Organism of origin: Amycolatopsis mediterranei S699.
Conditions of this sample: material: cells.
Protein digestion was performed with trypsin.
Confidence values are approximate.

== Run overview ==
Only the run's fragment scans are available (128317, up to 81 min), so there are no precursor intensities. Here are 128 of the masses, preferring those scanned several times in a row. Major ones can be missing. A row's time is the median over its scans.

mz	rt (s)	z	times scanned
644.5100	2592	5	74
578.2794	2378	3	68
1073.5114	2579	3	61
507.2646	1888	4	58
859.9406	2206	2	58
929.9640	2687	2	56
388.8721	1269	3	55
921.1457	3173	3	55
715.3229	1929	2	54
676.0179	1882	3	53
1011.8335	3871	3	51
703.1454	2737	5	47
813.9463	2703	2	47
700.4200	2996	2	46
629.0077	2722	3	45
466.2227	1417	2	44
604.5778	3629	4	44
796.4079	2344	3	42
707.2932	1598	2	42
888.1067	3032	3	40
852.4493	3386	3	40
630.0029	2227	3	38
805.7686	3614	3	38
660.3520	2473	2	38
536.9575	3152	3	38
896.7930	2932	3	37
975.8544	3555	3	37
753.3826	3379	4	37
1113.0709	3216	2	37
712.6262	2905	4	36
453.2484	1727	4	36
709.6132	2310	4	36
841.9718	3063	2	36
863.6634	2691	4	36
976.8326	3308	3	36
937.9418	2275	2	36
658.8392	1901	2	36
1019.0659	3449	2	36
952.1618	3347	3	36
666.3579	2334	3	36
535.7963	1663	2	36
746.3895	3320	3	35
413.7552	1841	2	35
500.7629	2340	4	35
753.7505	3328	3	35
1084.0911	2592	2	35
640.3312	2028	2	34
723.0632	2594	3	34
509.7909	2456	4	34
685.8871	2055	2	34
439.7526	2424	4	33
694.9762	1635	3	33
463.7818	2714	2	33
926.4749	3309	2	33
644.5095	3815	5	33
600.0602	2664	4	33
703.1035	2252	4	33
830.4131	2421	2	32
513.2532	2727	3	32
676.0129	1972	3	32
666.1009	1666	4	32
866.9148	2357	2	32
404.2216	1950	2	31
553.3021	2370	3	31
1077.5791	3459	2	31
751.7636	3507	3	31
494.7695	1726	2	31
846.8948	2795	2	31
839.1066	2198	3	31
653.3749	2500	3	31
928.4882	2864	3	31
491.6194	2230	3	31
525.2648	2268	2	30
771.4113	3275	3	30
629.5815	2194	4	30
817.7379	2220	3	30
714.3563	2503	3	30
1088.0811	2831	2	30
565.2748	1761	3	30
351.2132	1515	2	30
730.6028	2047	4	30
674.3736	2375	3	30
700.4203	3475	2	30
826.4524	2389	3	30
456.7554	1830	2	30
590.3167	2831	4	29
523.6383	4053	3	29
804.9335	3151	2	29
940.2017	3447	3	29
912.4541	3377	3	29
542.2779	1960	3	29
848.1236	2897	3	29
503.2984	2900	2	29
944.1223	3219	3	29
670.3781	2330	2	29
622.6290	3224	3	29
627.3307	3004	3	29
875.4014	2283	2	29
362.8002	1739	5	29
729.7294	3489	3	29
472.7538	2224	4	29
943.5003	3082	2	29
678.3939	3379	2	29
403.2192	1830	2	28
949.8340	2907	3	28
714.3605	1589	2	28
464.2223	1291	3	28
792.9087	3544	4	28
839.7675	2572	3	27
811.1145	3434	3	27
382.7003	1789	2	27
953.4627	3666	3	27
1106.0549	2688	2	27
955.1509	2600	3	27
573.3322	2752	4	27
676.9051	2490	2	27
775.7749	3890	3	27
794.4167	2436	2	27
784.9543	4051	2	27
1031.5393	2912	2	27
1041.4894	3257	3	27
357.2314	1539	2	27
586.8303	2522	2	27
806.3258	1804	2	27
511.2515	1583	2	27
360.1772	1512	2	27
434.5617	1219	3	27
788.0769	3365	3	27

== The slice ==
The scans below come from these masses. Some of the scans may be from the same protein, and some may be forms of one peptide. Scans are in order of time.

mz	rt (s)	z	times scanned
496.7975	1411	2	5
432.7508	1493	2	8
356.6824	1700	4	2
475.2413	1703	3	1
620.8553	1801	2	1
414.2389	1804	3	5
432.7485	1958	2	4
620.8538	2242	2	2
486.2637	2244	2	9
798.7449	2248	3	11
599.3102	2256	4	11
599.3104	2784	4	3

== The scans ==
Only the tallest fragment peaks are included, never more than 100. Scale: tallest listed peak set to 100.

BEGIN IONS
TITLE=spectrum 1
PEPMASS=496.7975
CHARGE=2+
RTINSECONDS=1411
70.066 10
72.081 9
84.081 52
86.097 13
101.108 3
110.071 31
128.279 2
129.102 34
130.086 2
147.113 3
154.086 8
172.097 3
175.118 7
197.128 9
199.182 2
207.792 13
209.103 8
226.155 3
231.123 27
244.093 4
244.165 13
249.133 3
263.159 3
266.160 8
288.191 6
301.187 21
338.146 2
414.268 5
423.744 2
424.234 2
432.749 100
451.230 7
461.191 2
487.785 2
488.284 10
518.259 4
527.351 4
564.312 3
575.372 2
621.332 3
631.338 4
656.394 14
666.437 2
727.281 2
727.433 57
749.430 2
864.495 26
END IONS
Top hit: KHAEIIGPK
Confidence: 0.99
Peak assignments:
immonium P 70.066
immonium K-NH3 84.081
immonium L/I 86.097
a1 101.108
immonium H 110.071
y1-H2O 129.102
y1-NH3 130.086
y1 147.113
internal HA 209.103
y2-H2O 226.155
y2 244.165
b2-NH3 249.133
b2 266.160
y3 301.187
internal HAE 338.146
y4 414.268
b8^2 423.744
y8-NH3^2 424.234
y8^2 432.749
internal HAEI 451.230
precursor-H2O^2 487.785
precursor-NH3^2 488.284
y5 527.351
y6 656.394
y7 727.433
b7 749.430
y8 864.495

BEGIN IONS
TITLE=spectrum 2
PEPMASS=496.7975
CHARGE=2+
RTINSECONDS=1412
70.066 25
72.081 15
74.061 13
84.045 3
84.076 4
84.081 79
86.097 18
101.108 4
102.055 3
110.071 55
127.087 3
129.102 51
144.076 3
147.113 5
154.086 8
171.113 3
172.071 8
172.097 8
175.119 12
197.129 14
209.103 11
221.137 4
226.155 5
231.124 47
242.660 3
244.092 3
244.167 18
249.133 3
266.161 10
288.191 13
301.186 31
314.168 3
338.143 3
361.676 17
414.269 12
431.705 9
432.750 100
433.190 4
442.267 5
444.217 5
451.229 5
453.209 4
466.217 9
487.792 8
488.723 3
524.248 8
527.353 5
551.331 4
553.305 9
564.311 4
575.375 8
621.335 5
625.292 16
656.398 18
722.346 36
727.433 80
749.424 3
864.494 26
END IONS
The same precursor as scan 1 and at about the same time. The peaks in common include that scan's y2, y3, y4, y5, y6, y7, y8 and y8^2.
Top hit: KHAEIIGPK
Confidence: 0.99
Peak assignments:
immonium P 70.066
immonium E-H2O 84.045
immonium K-NH3 84.081
immonium L/I 86.097
a1 101.108
immonium E 102.055
immonium H 110.071
y1-H2O 129.102
y1 147.113
internal IG 171.113
internal HA 209.103
y2-H2O 226.155
y2 244.167
b2-NH3 249.133
b2 266.161
y3 301.186
internal HAE 338.143
y4 414.269
y8^2 432.750
internal HAEI 451.229
precursor-H2O^2 487.792
y5 527.353
y6 656.398
y7 727.433
b7 749.424
y8 864.494

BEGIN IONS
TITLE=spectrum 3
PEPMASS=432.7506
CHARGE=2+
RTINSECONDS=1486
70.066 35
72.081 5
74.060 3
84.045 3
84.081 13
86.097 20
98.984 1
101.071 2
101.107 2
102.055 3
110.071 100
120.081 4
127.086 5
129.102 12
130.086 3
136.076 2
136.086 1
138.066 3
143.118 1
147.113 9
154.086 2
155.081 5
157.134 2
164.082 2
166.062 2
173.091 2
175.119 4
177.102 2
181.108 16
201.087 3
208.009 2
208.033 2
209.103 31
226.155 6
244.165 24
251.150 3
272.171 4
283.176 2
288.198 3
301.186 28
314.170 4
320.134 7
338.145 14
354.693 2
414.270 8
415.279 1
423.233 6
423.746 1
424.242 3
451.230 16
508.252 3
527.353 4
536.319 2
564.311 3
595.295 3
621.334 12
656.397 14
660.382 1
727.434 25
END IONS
Against scan 1, this peptide measures about 128.09 Da lighter. The peaks in common include that scan's y1, y2, y3, y4, y5, y6 and y7. Shifted by that mass: that scan's b7 to 621.334 (b6 here).
Top hit: HAEIIGPK
Confidence: 0.99
Peak assignments:
immonium P 70.066
immonium E-H2O 84.045
immonium K-NH3 84.081
immonium L/I 86.097
immonium K 101.107
immonium E 102.055
immonium H 110.071
internal GP-CO 127.086
y1-H2O 129.102
y1-NH3 130.086
y1 147.113
internal GP 155.081
internal AE-CO 173.091
a2 181.108
internal AE 201.087
b2 209.103
y2-H2O 226.155
y2 244.165
y3-H2O 283.176
y3 301.186
internal AEI 314.170
b3-H2O 320.134
b3 338.145
y4 414.270
a4 423.233
precursor-H2O^2 423.746
b4 451.230
y5 527.353
a5 536.319
b5 564.311
b6 621.334
y6 656.397
y7 727.434

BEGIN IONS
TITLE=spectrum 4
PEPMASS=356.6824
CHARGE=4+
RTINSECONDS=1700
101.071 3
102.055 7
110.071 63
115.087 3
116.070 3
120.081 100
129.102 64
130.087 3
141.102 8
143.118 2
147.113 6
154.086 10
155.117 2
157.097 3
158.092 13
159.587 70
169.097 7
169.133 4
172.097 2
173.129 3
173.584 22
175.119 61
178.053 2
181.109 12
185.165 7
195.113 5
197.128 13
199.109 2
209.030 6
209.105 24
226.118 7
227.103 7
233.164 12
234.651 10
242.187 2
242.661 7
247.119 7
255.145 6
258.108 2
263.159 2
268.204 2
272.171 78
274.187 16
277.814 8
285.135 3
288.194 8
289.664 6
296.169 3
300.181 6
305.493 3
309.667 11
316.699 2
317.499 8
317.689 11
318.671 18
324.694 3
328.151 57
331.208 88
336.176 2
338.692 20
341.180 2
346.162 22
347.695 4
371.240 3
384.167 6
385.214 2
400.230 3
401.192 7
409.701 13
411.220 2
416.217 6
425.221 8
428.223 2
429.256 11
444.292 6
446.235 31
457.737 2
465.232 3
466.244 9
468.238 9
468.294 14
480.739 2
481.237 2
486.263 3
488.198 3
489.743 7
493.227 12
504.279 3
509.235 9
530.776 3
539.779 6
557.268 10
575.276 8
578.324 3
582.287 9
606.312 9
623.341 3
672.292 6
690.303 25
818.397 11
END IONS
Top hit: HAHFLKDEDGVR
Confidence: 0.99
Peak assignments:
immonium E 102.055
immonium H 110.071
immonium F 120.081
internal GV-CO 129.102
internal GV 157.097
y1-NH3 158.092
b3^2 173.584
y1 175.119
a2 181.109
b2 209.105
internal LK 242.187
b4^2 247.119
y2 274.187
internal HF 285.135
b3-H2O 328.151
y3 331.208
b3 346.162
y7-NH3^2 401.192
y7^2 409.701
b7-H2O^2 416.217
b7^2 425.221
y4-H2O 428.223
y4 446.235
a4 465.232
y8^2 466.244
b8-H2O^2 480.739
b8-H2O^2+i 481.237
internal KDED 488.198
b8^2 489.743
b4 493.227
internal FLKD 504.279
y9-H2O^2 530.776
y9^2 539.779
y5-H2O 557.268
y5 575.276
b5 606.312
y6-H2O 672.292
y6 690.303
y7 818.397

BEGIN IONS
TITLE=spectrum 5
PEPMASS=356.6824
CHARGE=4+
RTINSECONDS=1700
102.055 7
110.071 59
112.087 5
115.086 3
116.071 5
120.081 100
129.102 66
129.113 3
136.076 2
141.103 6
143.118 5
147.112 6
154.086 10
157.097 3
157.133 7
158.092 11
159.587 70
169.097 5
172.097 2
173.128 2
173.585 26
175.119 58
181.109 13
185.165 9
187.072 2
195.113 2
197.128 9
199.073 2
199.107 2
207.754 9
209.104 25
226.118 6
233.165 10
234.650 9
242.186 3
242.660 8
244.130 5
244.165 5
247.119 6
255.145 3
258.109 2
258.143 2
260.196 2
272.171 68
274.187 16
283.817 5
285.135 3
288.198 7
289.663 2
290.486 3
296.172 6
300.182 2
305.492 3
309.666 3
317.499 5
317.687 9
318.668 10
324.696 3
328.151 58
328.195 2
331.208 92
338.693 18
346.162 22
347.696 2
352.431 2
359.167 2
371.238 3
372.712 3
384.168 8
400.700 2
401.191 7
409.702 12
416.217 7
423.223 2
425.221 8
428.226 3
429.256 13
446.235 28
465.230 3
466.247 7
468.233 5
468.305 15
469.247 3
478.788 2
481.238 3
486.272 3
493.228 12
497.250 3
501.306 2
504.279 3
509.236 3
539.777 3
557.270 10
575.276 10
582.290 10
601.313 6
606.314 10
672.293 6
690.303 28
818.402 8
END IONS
Same precursor as scan 4 and at about the same time. Recurring here: scan 4's y3, y4, y5, y6, y7, y7^2, y8^2 and y9^2.
Top hit: HAHFLKDEDGVR
Confidence: 0.99
Peak assignments:
immonium E 102.055
immonium H 110.071
immonium R-NH3 112.087
immonium F 120.081
internal GV-CO 129.102
immonium R 129.113
internal GV 157.097
y1-NH3 158.092
b3^2 173.585
y1 175.119
a2 181.109
b2 209.104
internal LK 242.186
internal KD 244.130
b4^2 247.119
y2 274.187
b7^3 283.817
internal HF 285.135
b3-H2O 328.151
y3 331.208
b3 346.162
y7-H2O^2 400.700
y7-NH3^2 401.191
y7^2 409.702
b7-H2O^2 416.217
b7^2 425.221
y4-H2O 428.226
y4 446.235
y8^2 466.247
b4 493.228
internal FLKD 504.279
y9^2 539.777
y5-H2O 557.270
y5 575.276
b5 606.314
y6-H2O 672.293
y6 690.303
y7 818.402

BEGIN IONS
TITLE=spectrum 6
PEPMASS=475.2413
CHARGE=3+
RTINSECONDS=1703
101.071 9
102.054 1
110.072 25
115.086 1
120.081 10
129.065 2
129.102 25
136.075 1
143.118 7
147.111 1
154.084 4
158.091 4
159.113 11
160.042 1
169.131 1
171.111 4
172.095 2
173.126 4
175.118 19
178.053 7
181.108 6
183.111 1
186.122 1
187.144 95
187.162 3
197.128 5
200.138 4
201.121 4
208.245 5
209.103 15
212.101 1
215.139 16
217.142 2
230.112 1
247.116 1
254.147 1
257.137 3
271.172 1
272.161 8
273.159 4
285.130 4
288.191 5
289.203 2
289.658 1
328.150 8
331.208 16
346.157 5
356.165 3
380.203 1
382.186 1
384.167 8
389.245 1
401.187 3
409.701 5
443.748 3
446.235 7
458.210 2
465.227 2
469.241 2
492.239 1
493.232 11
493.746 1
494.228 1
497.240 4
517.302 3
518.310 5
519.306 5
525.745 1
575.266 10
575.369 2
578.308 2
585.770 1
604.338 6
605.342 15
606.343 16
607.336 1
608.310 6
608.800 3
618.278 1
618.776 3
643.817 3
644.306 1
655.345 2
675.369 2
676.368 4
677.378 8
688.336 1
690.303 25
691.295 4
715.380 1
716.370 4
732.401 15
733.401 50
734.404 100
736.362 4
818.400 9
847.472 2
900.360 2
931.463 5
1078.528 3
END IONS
The same neutral mass as scan 4, in a different charge state and at about the same time. Shared peaks include that scan's b4, b4^2, y1, y3, y4, y6, y7 and y7^2.
Top hit: HAHFLKDEDGVR
Confidence: 0.99
Peak assignments:
immonium E 102.054
immonium H 110.072
immonium F 120.081
y1-NH3 158.091
y1 175.118
a2 181.108
b2 209.103
b4^2 247.116
b3-H2O 328.150
y3 331.208
b3 346.157
y7-NH3^2 401.187
y7^2 409.701
y4 446.235
precursor-H2O^3 469.241
b4 493.232
y10^2 608.310
y11^2 643.817
y6 690.303
b6 734.404
y7 818.400

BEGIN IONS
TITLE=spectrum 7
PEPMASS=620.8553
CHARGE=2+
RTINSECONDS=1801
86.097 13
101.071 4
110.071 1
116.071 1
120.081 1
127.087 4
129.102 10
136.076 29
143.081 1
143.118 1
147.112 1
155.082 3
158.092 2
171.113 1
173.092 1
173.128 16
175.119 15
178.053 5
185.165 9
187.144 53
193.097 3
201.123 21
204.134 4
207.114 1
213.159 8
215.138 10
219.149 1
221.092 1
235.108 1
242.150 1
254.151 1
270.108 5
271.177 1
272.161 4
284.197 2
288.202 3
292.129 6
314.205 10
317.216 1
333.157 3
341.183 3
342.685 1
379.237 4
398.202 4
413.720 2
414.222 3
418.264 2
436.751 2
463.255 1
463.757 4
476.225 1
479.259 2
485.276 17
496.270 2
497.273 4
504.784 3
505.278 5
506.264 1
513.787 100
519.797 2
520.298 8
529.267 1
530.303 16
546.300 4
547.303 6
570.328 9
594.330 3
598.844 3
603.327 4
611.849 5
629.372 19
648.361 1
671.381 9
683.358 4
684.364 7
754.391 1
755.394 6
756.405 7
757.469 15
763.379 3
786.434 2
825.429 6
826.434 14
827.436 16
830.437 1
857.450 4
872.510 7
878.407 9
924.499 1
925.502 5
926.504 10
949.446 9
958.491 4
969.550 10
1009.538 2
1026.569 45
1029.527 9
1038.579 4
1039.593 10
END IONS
Top hit: TIGPDKVNQLR
Confidence: 0.99
Peak assignments:
immonium L/I 86.097
immonium Q 101.071
internal GP-CO 127.087
internal IG-CO 143.118
internal GP 155.082
y1-NH3 158.092
internal IG 171.113
y1 175.119
a2 187.144
b2 215.138
internal QL 242.150
b3-H2O 254.151
internal GPD 270.108
y2-NH3 271.177
b3 272.161
y2 288.202
internal PDK 341.183
y6^2 379.237
internal GPDK 398.202
y7^2 436.751
y8^2 485.276
y9-H2O^2 504.784
y9-NH3^2 505.278
y9^2 513.787
y4 530.303
y10^2 570.328
b6-H2O 594.330
precursor-H2O^2 611.849
y5 629.372
y6 757.469
y8 969.550
y9-NH3 1009.538
y9 1026.569
Probably mixed in: TVLVAAHGNSLR [z=2] - b2 201.123, b3 314.205, y5 546.300, y6 683.358, y7 754.391, y8 825.429, y9 924.499

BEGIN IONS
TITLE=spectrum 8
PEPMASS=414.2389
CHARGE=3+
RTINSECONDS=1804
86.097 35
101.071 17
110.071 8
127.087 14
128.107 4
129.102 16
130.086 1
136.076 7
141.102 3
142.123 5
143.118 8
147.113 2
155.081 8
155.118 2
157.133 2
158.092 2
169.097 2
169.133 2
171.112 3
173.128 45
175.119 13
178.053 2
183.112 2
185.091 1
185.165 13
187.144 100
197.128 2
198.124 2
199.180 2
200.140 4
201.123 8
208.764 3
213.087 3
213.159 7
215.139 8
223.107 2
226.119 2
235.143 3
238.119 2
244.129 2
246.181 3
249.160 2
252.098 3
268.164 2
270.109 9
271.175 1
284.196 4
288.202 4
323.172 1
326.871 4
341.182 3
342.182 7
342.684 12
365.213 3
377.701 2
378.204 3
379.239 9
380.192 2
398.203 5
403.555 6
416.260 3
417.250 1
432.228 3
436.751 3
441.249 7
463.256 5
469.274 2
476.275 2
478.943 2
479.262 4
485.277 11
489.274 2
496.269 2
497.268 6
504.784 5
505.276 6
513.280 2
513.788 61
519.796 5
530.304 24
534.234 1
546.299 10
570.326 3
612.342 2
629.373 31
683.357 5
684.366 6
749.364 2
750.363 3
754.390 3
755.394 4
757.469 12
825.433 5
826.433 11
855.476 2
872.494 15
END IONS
Same neutral mass as scan 7, at another charge and at about the same time. Shared peaks include that scan's y4, y5, y6, y6^2, y7^2, y8^2, y9^2 and y10^2.
Top hit: TIGPDKVNQLR
Confidence: 0.99
Peak assignments:
immonium L/I 86.097
immonium Q 101.071
internal GP-CO 127.087
internal IG-CO 143.118
internal GP 155.081
y1-NH3 158.092
internal IG 171.112
y1 175.119
internal PD-CO 185.091
a2 187.144
b2-H2O 197.128
internal PD 213.087
b2 215.139
internal DK 244.129
internal IGP 268.164
internal GPD 270.109
y2-NH3 271.175
y2 288.202
internal PDK 341.182
y6^2 379.239
internal GPDK 398.203
y3 416.260
y7^2 436.751
y8-H2O^2 476.275
y8^2 485.277
y9-H2O^2 504.784
y9-NH3^2 505.276
y4-NH3 513.280
y9^2 513.788
y4 530.304
y10^2 570.326
y5 629.373
y6 757.469
y7-NH3 855.476
y7 872.494
Probably mixed in: TVLVAAHGNSLR [z=3] - b2 201.123, y5 546.299, y6 683.357, y7 754.390, y8 825.433

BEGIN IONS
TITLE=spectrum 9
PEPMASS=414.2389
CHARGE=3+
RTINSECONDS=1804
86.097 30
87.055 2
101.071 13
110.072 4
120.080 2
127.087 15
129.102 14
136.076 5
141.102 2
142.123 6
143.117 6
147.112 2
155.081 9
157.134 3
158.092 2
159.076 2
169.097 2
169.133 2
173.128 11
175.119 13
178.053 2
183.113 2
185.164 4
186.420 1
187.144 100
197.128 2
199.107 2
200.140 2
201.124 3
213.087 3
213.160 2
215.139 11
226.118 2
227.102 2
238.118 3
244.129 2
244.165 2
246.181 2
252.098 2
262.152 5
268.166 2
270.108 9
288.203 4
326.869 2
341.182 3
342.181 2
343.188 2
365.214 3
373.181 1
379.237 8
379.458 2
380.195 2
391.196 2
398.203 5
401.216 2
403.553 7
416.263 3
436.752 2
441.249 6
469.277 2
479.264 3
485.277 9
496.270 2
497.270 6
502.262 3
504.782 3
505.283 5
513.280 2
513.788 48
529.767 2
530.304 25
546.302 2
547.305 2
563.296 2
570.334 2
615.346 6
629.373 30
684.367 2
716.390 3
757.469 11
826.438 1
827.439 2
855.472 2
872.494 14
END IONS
The same precursor as scan 8 and at about the same time. Recurring here: scan 8's y5, y6, y6^2, y7, y7^2, y8^2, y9^2 and y10^2.
Top hit: TIGPDKVNQLR
Confidence: 0.99
Peak assignments:
immonium L/I 86.097
immonium N 87.055
immonium Q 101.071
internal GP-CO 127.087
internal GP 155.081
y1-NH3 158.092
y1 175.119
a2 187.144
b2-H2O 197.128
internal PD 213.087
b2 215.139
internal DK 244.129
a3 244.165
internal IGP 268.166
internal GPD 270.108
y2 288.203
internal PDK 341.182
y6^2 379.237
internal GPDK 398.203
y3 416.263
y7^2 436.752
y8^2 485.277
y9-H2O^2 504.782
y4-NH3 513.280
y9^2 513.788
y4 530.304
y10^2 570.334
y5 629.373
y6 757.469
y7-NH3 855.472
y7 872.494

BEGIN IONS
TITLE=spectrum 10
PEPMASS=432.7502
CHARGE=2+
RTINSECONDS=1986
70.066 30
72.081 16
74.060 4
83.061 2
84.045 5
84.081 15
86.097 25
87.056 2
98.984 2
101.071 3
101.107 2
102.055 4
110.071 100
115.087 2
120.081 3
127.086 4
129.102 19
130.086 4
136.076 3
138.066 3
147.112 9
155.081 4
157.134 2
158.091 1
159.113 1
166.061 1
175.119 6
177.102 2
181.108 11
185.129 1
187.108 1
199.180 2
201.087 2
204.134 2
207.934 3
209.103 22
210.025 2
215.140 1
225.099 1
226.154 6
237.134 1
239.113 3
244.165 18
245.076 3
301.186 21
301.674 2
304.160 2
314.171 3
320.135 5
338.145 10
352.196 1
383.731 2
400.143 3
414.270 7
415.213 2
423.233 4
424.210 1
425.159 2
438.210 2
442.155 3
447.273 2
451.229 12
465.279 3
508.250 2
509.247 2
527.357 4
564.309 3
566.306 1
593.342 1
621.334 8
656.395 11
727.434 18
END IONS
Same precursor as scan 3, but 8 min later. Shared peaks include scan 3's b6, y1, y2, y3, y4, y5, y6 and y7.
Top hit: HAEIIGPK
Confidence: 0.99
Peak assignments:
immonium P 70.066
immonium E-H2O 84.045
immonium K-NH3 84.081
immonium L/I 86.097
immonium K 101.107
immonium E 102.055
immonium H 110.071
internal GP-CO 127.086
y1-H2O 129.102
y1-NH3 130.086
y1 147.112
internal GP 155.081
a2 181.108
internal AE 201.087
b2 209.103
y2-H2O 226.154
y2 244.165
y3 301.186
internal AEI 314.171
b3-H2O 320.135
b3 338.145
y4 414.270
a4 423.233
b4 451.229
y5 527.357
b5 564.309
a6 593.342
b6 621.334
y6 656.395
y7 727.434

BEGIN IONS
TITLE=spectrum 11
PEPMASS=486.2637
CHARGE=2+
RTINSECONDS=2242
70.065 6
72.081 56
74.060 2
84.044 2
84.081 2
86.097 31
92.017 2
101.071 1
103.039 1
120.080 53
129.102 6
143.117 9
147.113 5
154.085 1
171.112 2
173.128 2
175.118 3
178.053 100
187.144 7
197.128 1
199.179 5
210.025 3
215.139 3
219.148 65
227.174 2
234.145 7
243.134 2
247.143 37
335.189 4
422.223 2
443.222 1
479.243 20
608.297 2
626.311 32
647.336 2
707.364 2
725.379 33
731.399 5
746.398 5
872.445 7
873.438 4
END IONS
Top hit: VFVFGSTSK
Confidence: 0.99
Peak assignments:
immonium V 72.081
immonium T 74.060
immonium K-NH3 84.081
immonium F 120.080
y1-H2O 129.102
y1 147.113
a2 219.148
y2 234.145
b2 247.143
y3 335.189
y4 422.223
y5 479.243
y6-H2O 608.297
y6 626.311
y7-H2O 707.364
y7 725.379
y8 872.445

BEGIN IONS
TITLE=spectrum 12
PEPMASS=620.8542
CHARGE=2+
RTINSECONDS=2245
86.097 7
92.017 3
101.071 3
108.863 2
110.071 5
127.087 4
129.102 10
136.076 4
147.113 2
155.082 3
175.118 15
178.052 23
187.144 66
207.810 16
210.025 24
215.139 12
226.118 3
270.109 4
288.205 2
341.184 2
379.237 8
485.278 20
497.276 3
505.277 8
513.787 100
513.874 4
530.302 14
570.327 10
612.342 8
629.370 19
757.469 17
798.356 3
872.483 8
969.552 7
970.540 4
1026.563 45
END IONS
Same neutral mass as scan 8, in a different charge state, but 7 min later. Recurring here: scan 8's y4, y5, y6, y6^2, y7, y8^2, y9^2 and y10^2.
Top hit: TIGPDKVNQLR
Confidence: 0.99
Peak assignments:
immonium L/I 86.097
immonium Q 101.071
internal GP-CO 127.087
internal GP 155.082
y1 175.118
a2 187.144
b2 215.139
internal GPD 270.109
y2 288.205
y6^2 379.237
y8^2 485.278
y9-NH3^2 505.277
y9^2 513.787
y4 530.302
y10^2 570.327
b6 612.342
y5 629.370
y6 757.469
y7 872.483
y8 969.552
y9 1026.563

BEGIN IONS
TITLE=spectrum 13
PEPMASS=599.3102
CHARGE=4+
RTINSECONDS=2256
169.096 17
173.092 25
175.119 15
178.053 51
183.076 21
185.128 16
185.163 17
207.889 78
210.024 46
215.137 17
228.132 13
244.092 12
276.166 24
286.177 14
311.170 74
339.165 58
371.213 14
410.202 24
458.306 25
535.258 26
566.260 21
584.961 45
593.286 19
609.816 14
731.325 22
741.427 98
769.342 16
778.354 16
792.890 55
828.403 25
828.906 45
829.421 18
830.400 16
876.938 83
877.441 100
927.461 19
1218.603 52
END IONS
Top hit: EAGVALTPAGATHPHGADPADAVIR
Confidence: 0.90
Peak assignments:
internal PA 169.096
a2 173.092
y1 175.119
b2-H2O 183.076
internal AL 185.128
internal LT 215.137
internal AGV 228.132
internal GAD 244.092
internal ALT 286.177
b4-H2O 339.165
y7^2 371.213
b5-H2O 410.202
y4 458.306
internal PAGATH 535.258
y18^3 584.961
y12^2 609.816
y7 741.427
y16^2 792.890
y17^2 828.403
y17^2+i 828.906
y18^2 876.938
y18^2+i 877.441
y19^2 927.461
y12 1218.603

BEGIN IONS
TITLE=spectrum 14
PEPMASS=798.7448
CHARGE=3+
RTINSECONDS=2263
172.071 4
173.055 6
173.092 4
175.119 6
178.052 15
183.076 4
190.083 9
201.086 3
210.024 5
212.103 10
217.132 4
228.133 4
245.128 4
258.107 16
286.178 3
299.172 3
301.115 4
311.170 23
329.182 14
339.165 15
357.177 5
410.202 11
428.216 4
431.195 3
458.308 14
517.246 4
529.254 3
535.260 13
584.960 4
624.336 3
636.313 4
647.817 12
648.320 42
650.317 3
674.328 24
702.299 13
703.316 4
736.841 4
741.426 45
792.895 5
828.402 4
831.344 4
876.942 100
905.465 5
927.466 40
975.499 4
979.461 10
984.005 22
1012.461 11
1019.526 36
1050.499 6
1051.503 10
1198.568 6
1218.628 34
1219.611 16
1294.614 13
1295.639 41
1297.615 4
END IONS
The same neutral mass as scan 13, in a different charge state and at about the same time. The peaks in common include that scan's y1, y4, y7, y12, y16^2, y18^2 and y19^2.
Top hit: EAGVALTPAGATHPHGADPADAVIR
Confidence: 0.99
Peak assignments:
a2 173.092
y1 175.119
b2-H2O 183.076
b2 201.086
internal AGV 228.133
b3 258.107
internal ALT 286.178
internal AGVA 299.172
a4 329.182
b4-H2O 339.165
b4 357.177
b5-H2O 410.202
b5 428.216
y4 458.308
internal PAGATH 535.260
b7-H2O 624.336
y7 741.426
y16^2 792.895
y18^2 876.942
y19^2 927.466
y20-NH3^2 975.499
y20^2 984.005
y21^2 1019.526
y12 1218.628

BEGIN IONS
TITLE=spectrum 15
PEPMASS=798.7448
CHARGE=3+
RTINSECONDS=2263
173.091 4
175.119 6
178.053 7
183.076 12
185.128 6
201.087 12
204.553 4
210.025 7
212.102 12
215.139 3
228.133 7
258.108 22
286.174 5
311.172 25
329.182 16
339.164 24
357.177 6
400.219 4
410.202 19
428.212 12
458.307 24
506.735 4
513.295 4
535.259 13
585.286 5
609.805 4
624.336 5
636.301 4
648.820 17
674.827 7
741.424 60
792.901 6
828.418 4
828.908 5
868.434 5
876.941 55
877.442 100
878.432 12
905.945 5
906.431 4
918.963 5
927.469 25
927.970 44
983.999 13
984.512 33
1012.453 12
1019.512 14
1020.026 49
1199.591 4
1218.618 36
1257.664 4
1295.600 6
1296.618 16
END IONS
The same precursor as scan 14 and at about the same time. Recurring here: that scan's y4, y7, y12, y16^2, y18^2, y19^2, y20^2 and y21^2.
Top hit: EAGVALTPAGATHPHGADPADAVIR
Confidence: 0.99
Peak assignments:
a2 173.091
y1 175.119
b2-H2O 183.076
internal AL 185.128
b2 201.087
internal LT 215.139
internal AGV 228.133
b3 258.108
internal ALT 286.174
a4 329.182
b4-H2O 339.164
b4 357.177
a5 400.219
b5-H2O 410.202
b5 428.212
y4 458.307
internal PAGATH 535.259
y12^2 609.805
b7-H2O 624.336
y7 741.424
y16^2 792.901
y17^2 828.418
y18-NH3^2 868.434
y18^2 876.941
y18^2+i 877.442
y19-NH3^2 918.963
y19^2 927.469
y19^2+i 927.970
y20^2 983.999
y10 984.512
y21^2 1019.512
y12 1218.618

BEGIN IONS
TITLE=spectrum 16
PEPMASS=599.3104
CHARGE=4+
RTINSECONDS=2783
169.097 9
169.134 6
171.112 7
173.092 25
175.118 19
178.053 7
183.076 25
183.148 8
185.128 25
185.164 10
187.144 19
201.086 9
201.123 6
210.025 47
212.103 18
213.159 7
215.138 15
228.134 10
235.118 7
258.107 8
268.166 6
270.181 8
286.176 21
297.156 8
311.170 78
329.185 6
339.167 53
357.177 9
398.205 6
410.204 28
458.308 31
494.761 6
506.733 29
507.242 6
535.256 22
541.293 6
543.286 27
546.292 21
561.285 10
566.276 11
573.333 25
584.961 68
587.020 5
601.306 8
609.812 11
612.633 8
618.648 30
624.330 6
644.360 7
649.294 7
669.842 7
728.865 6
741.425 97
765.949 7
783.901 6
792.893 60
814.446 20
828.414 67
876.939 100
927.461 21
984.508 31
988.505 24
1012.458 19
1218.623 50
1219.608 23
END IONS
Same neutral mass as scan 14, in a different charge state, but 9 min later. Shared peaks include that scan's b4, y1, y4, y7, y12, y16^2, y18^2 and y19^2.
Top hit: EAGVALTPAGATHPHGADPADAVIR
Confidence: 0.99
Peak assignments:
internal PA 169.097
internal VA 171.112
a2 173.092
y1 175.118
b2-H2O 183.076
internal AL 185.128
internal VI-CO 185.164
internal LT-CO 187.144
b2 201.086
internal VI 213.159
internal LT 215.138
internal AGV 228.134
internal HP 235.118
b3 258.107
internal ALT-H2O 268.166
internal ALT 286.176
internal PAGA 297.156
b4-H2O 339.167
b4 357.177
internal PAGAT 398.205
b5-H2O 410.204
y4 458.308
internal PAGATH 535.256
b6 541.293
y11^2 561.285
y5 573.333
y18^3 584.961
y12-NH3^2 601.306
y12^2 609.812
y19^3 618.648
b7-H2O 624.330
y14^2 728.865
y7 741.425
y16^2 792.893
y17^2 828.414
y18^2 876.939
y19^2 927.461
y10 984.508
y12 1218.623

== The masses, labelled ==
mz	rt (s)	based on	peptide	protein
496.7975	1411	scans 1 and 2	KHAEIIGPK	Aminotransferase (A0A9R0NUL8)
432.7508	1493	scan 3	HAEIIGPK	Aminotransferase (A0A9R0NUL8)
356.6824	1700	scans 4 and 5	HAHFLKDEDGVR	Aminotransferase (A0A9R0NUL8)
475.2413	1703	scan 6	HAHFLKDEDGVR	Aminotransferase (A0A9R0NUL8)
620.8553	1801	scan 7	TIGPDKVNQLR	Aminotransferase (A0A9R0NUL8)
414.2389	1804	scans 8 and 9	TIGPDKVNQLR	Aminotransferase (A0A9R0NUL8)
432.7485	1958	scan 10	HAEIIGPK	Aminotransferase (A0A9R0NUL8)
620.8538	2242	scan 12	TIGPDKVNQLR	Aminotransferase (A0A9R0NUL8)
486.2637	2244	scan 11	VFVFGSTSK	Aminotransferase (A0A9R0NUL8)
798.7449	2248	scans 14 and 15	EAGVALTPAGATHPHGADPADAVIR	Aminotransferase (A0A9R0NUL8)
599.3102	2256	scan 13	EAGVALTPAGATHPHGADPADAVIR	Aminotransferase (A0A9R0NUL8)
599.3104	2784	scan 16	EAGVALTPAGATHPHGADPADAVIR	Aminotransferase (A0A9R0NUL8)

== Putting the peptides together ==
- Scans 1, 2, 3, 4, 5, 6, 7, 8, 9, 10, 11, 12, 13, 14, 15 and 16: 6 peptides of Aminotransferase (RAM_12395, A0A9R0NUL8). These scans cover residues 242-250, 279-301, 306-314 and 359-383 of its 413 residues.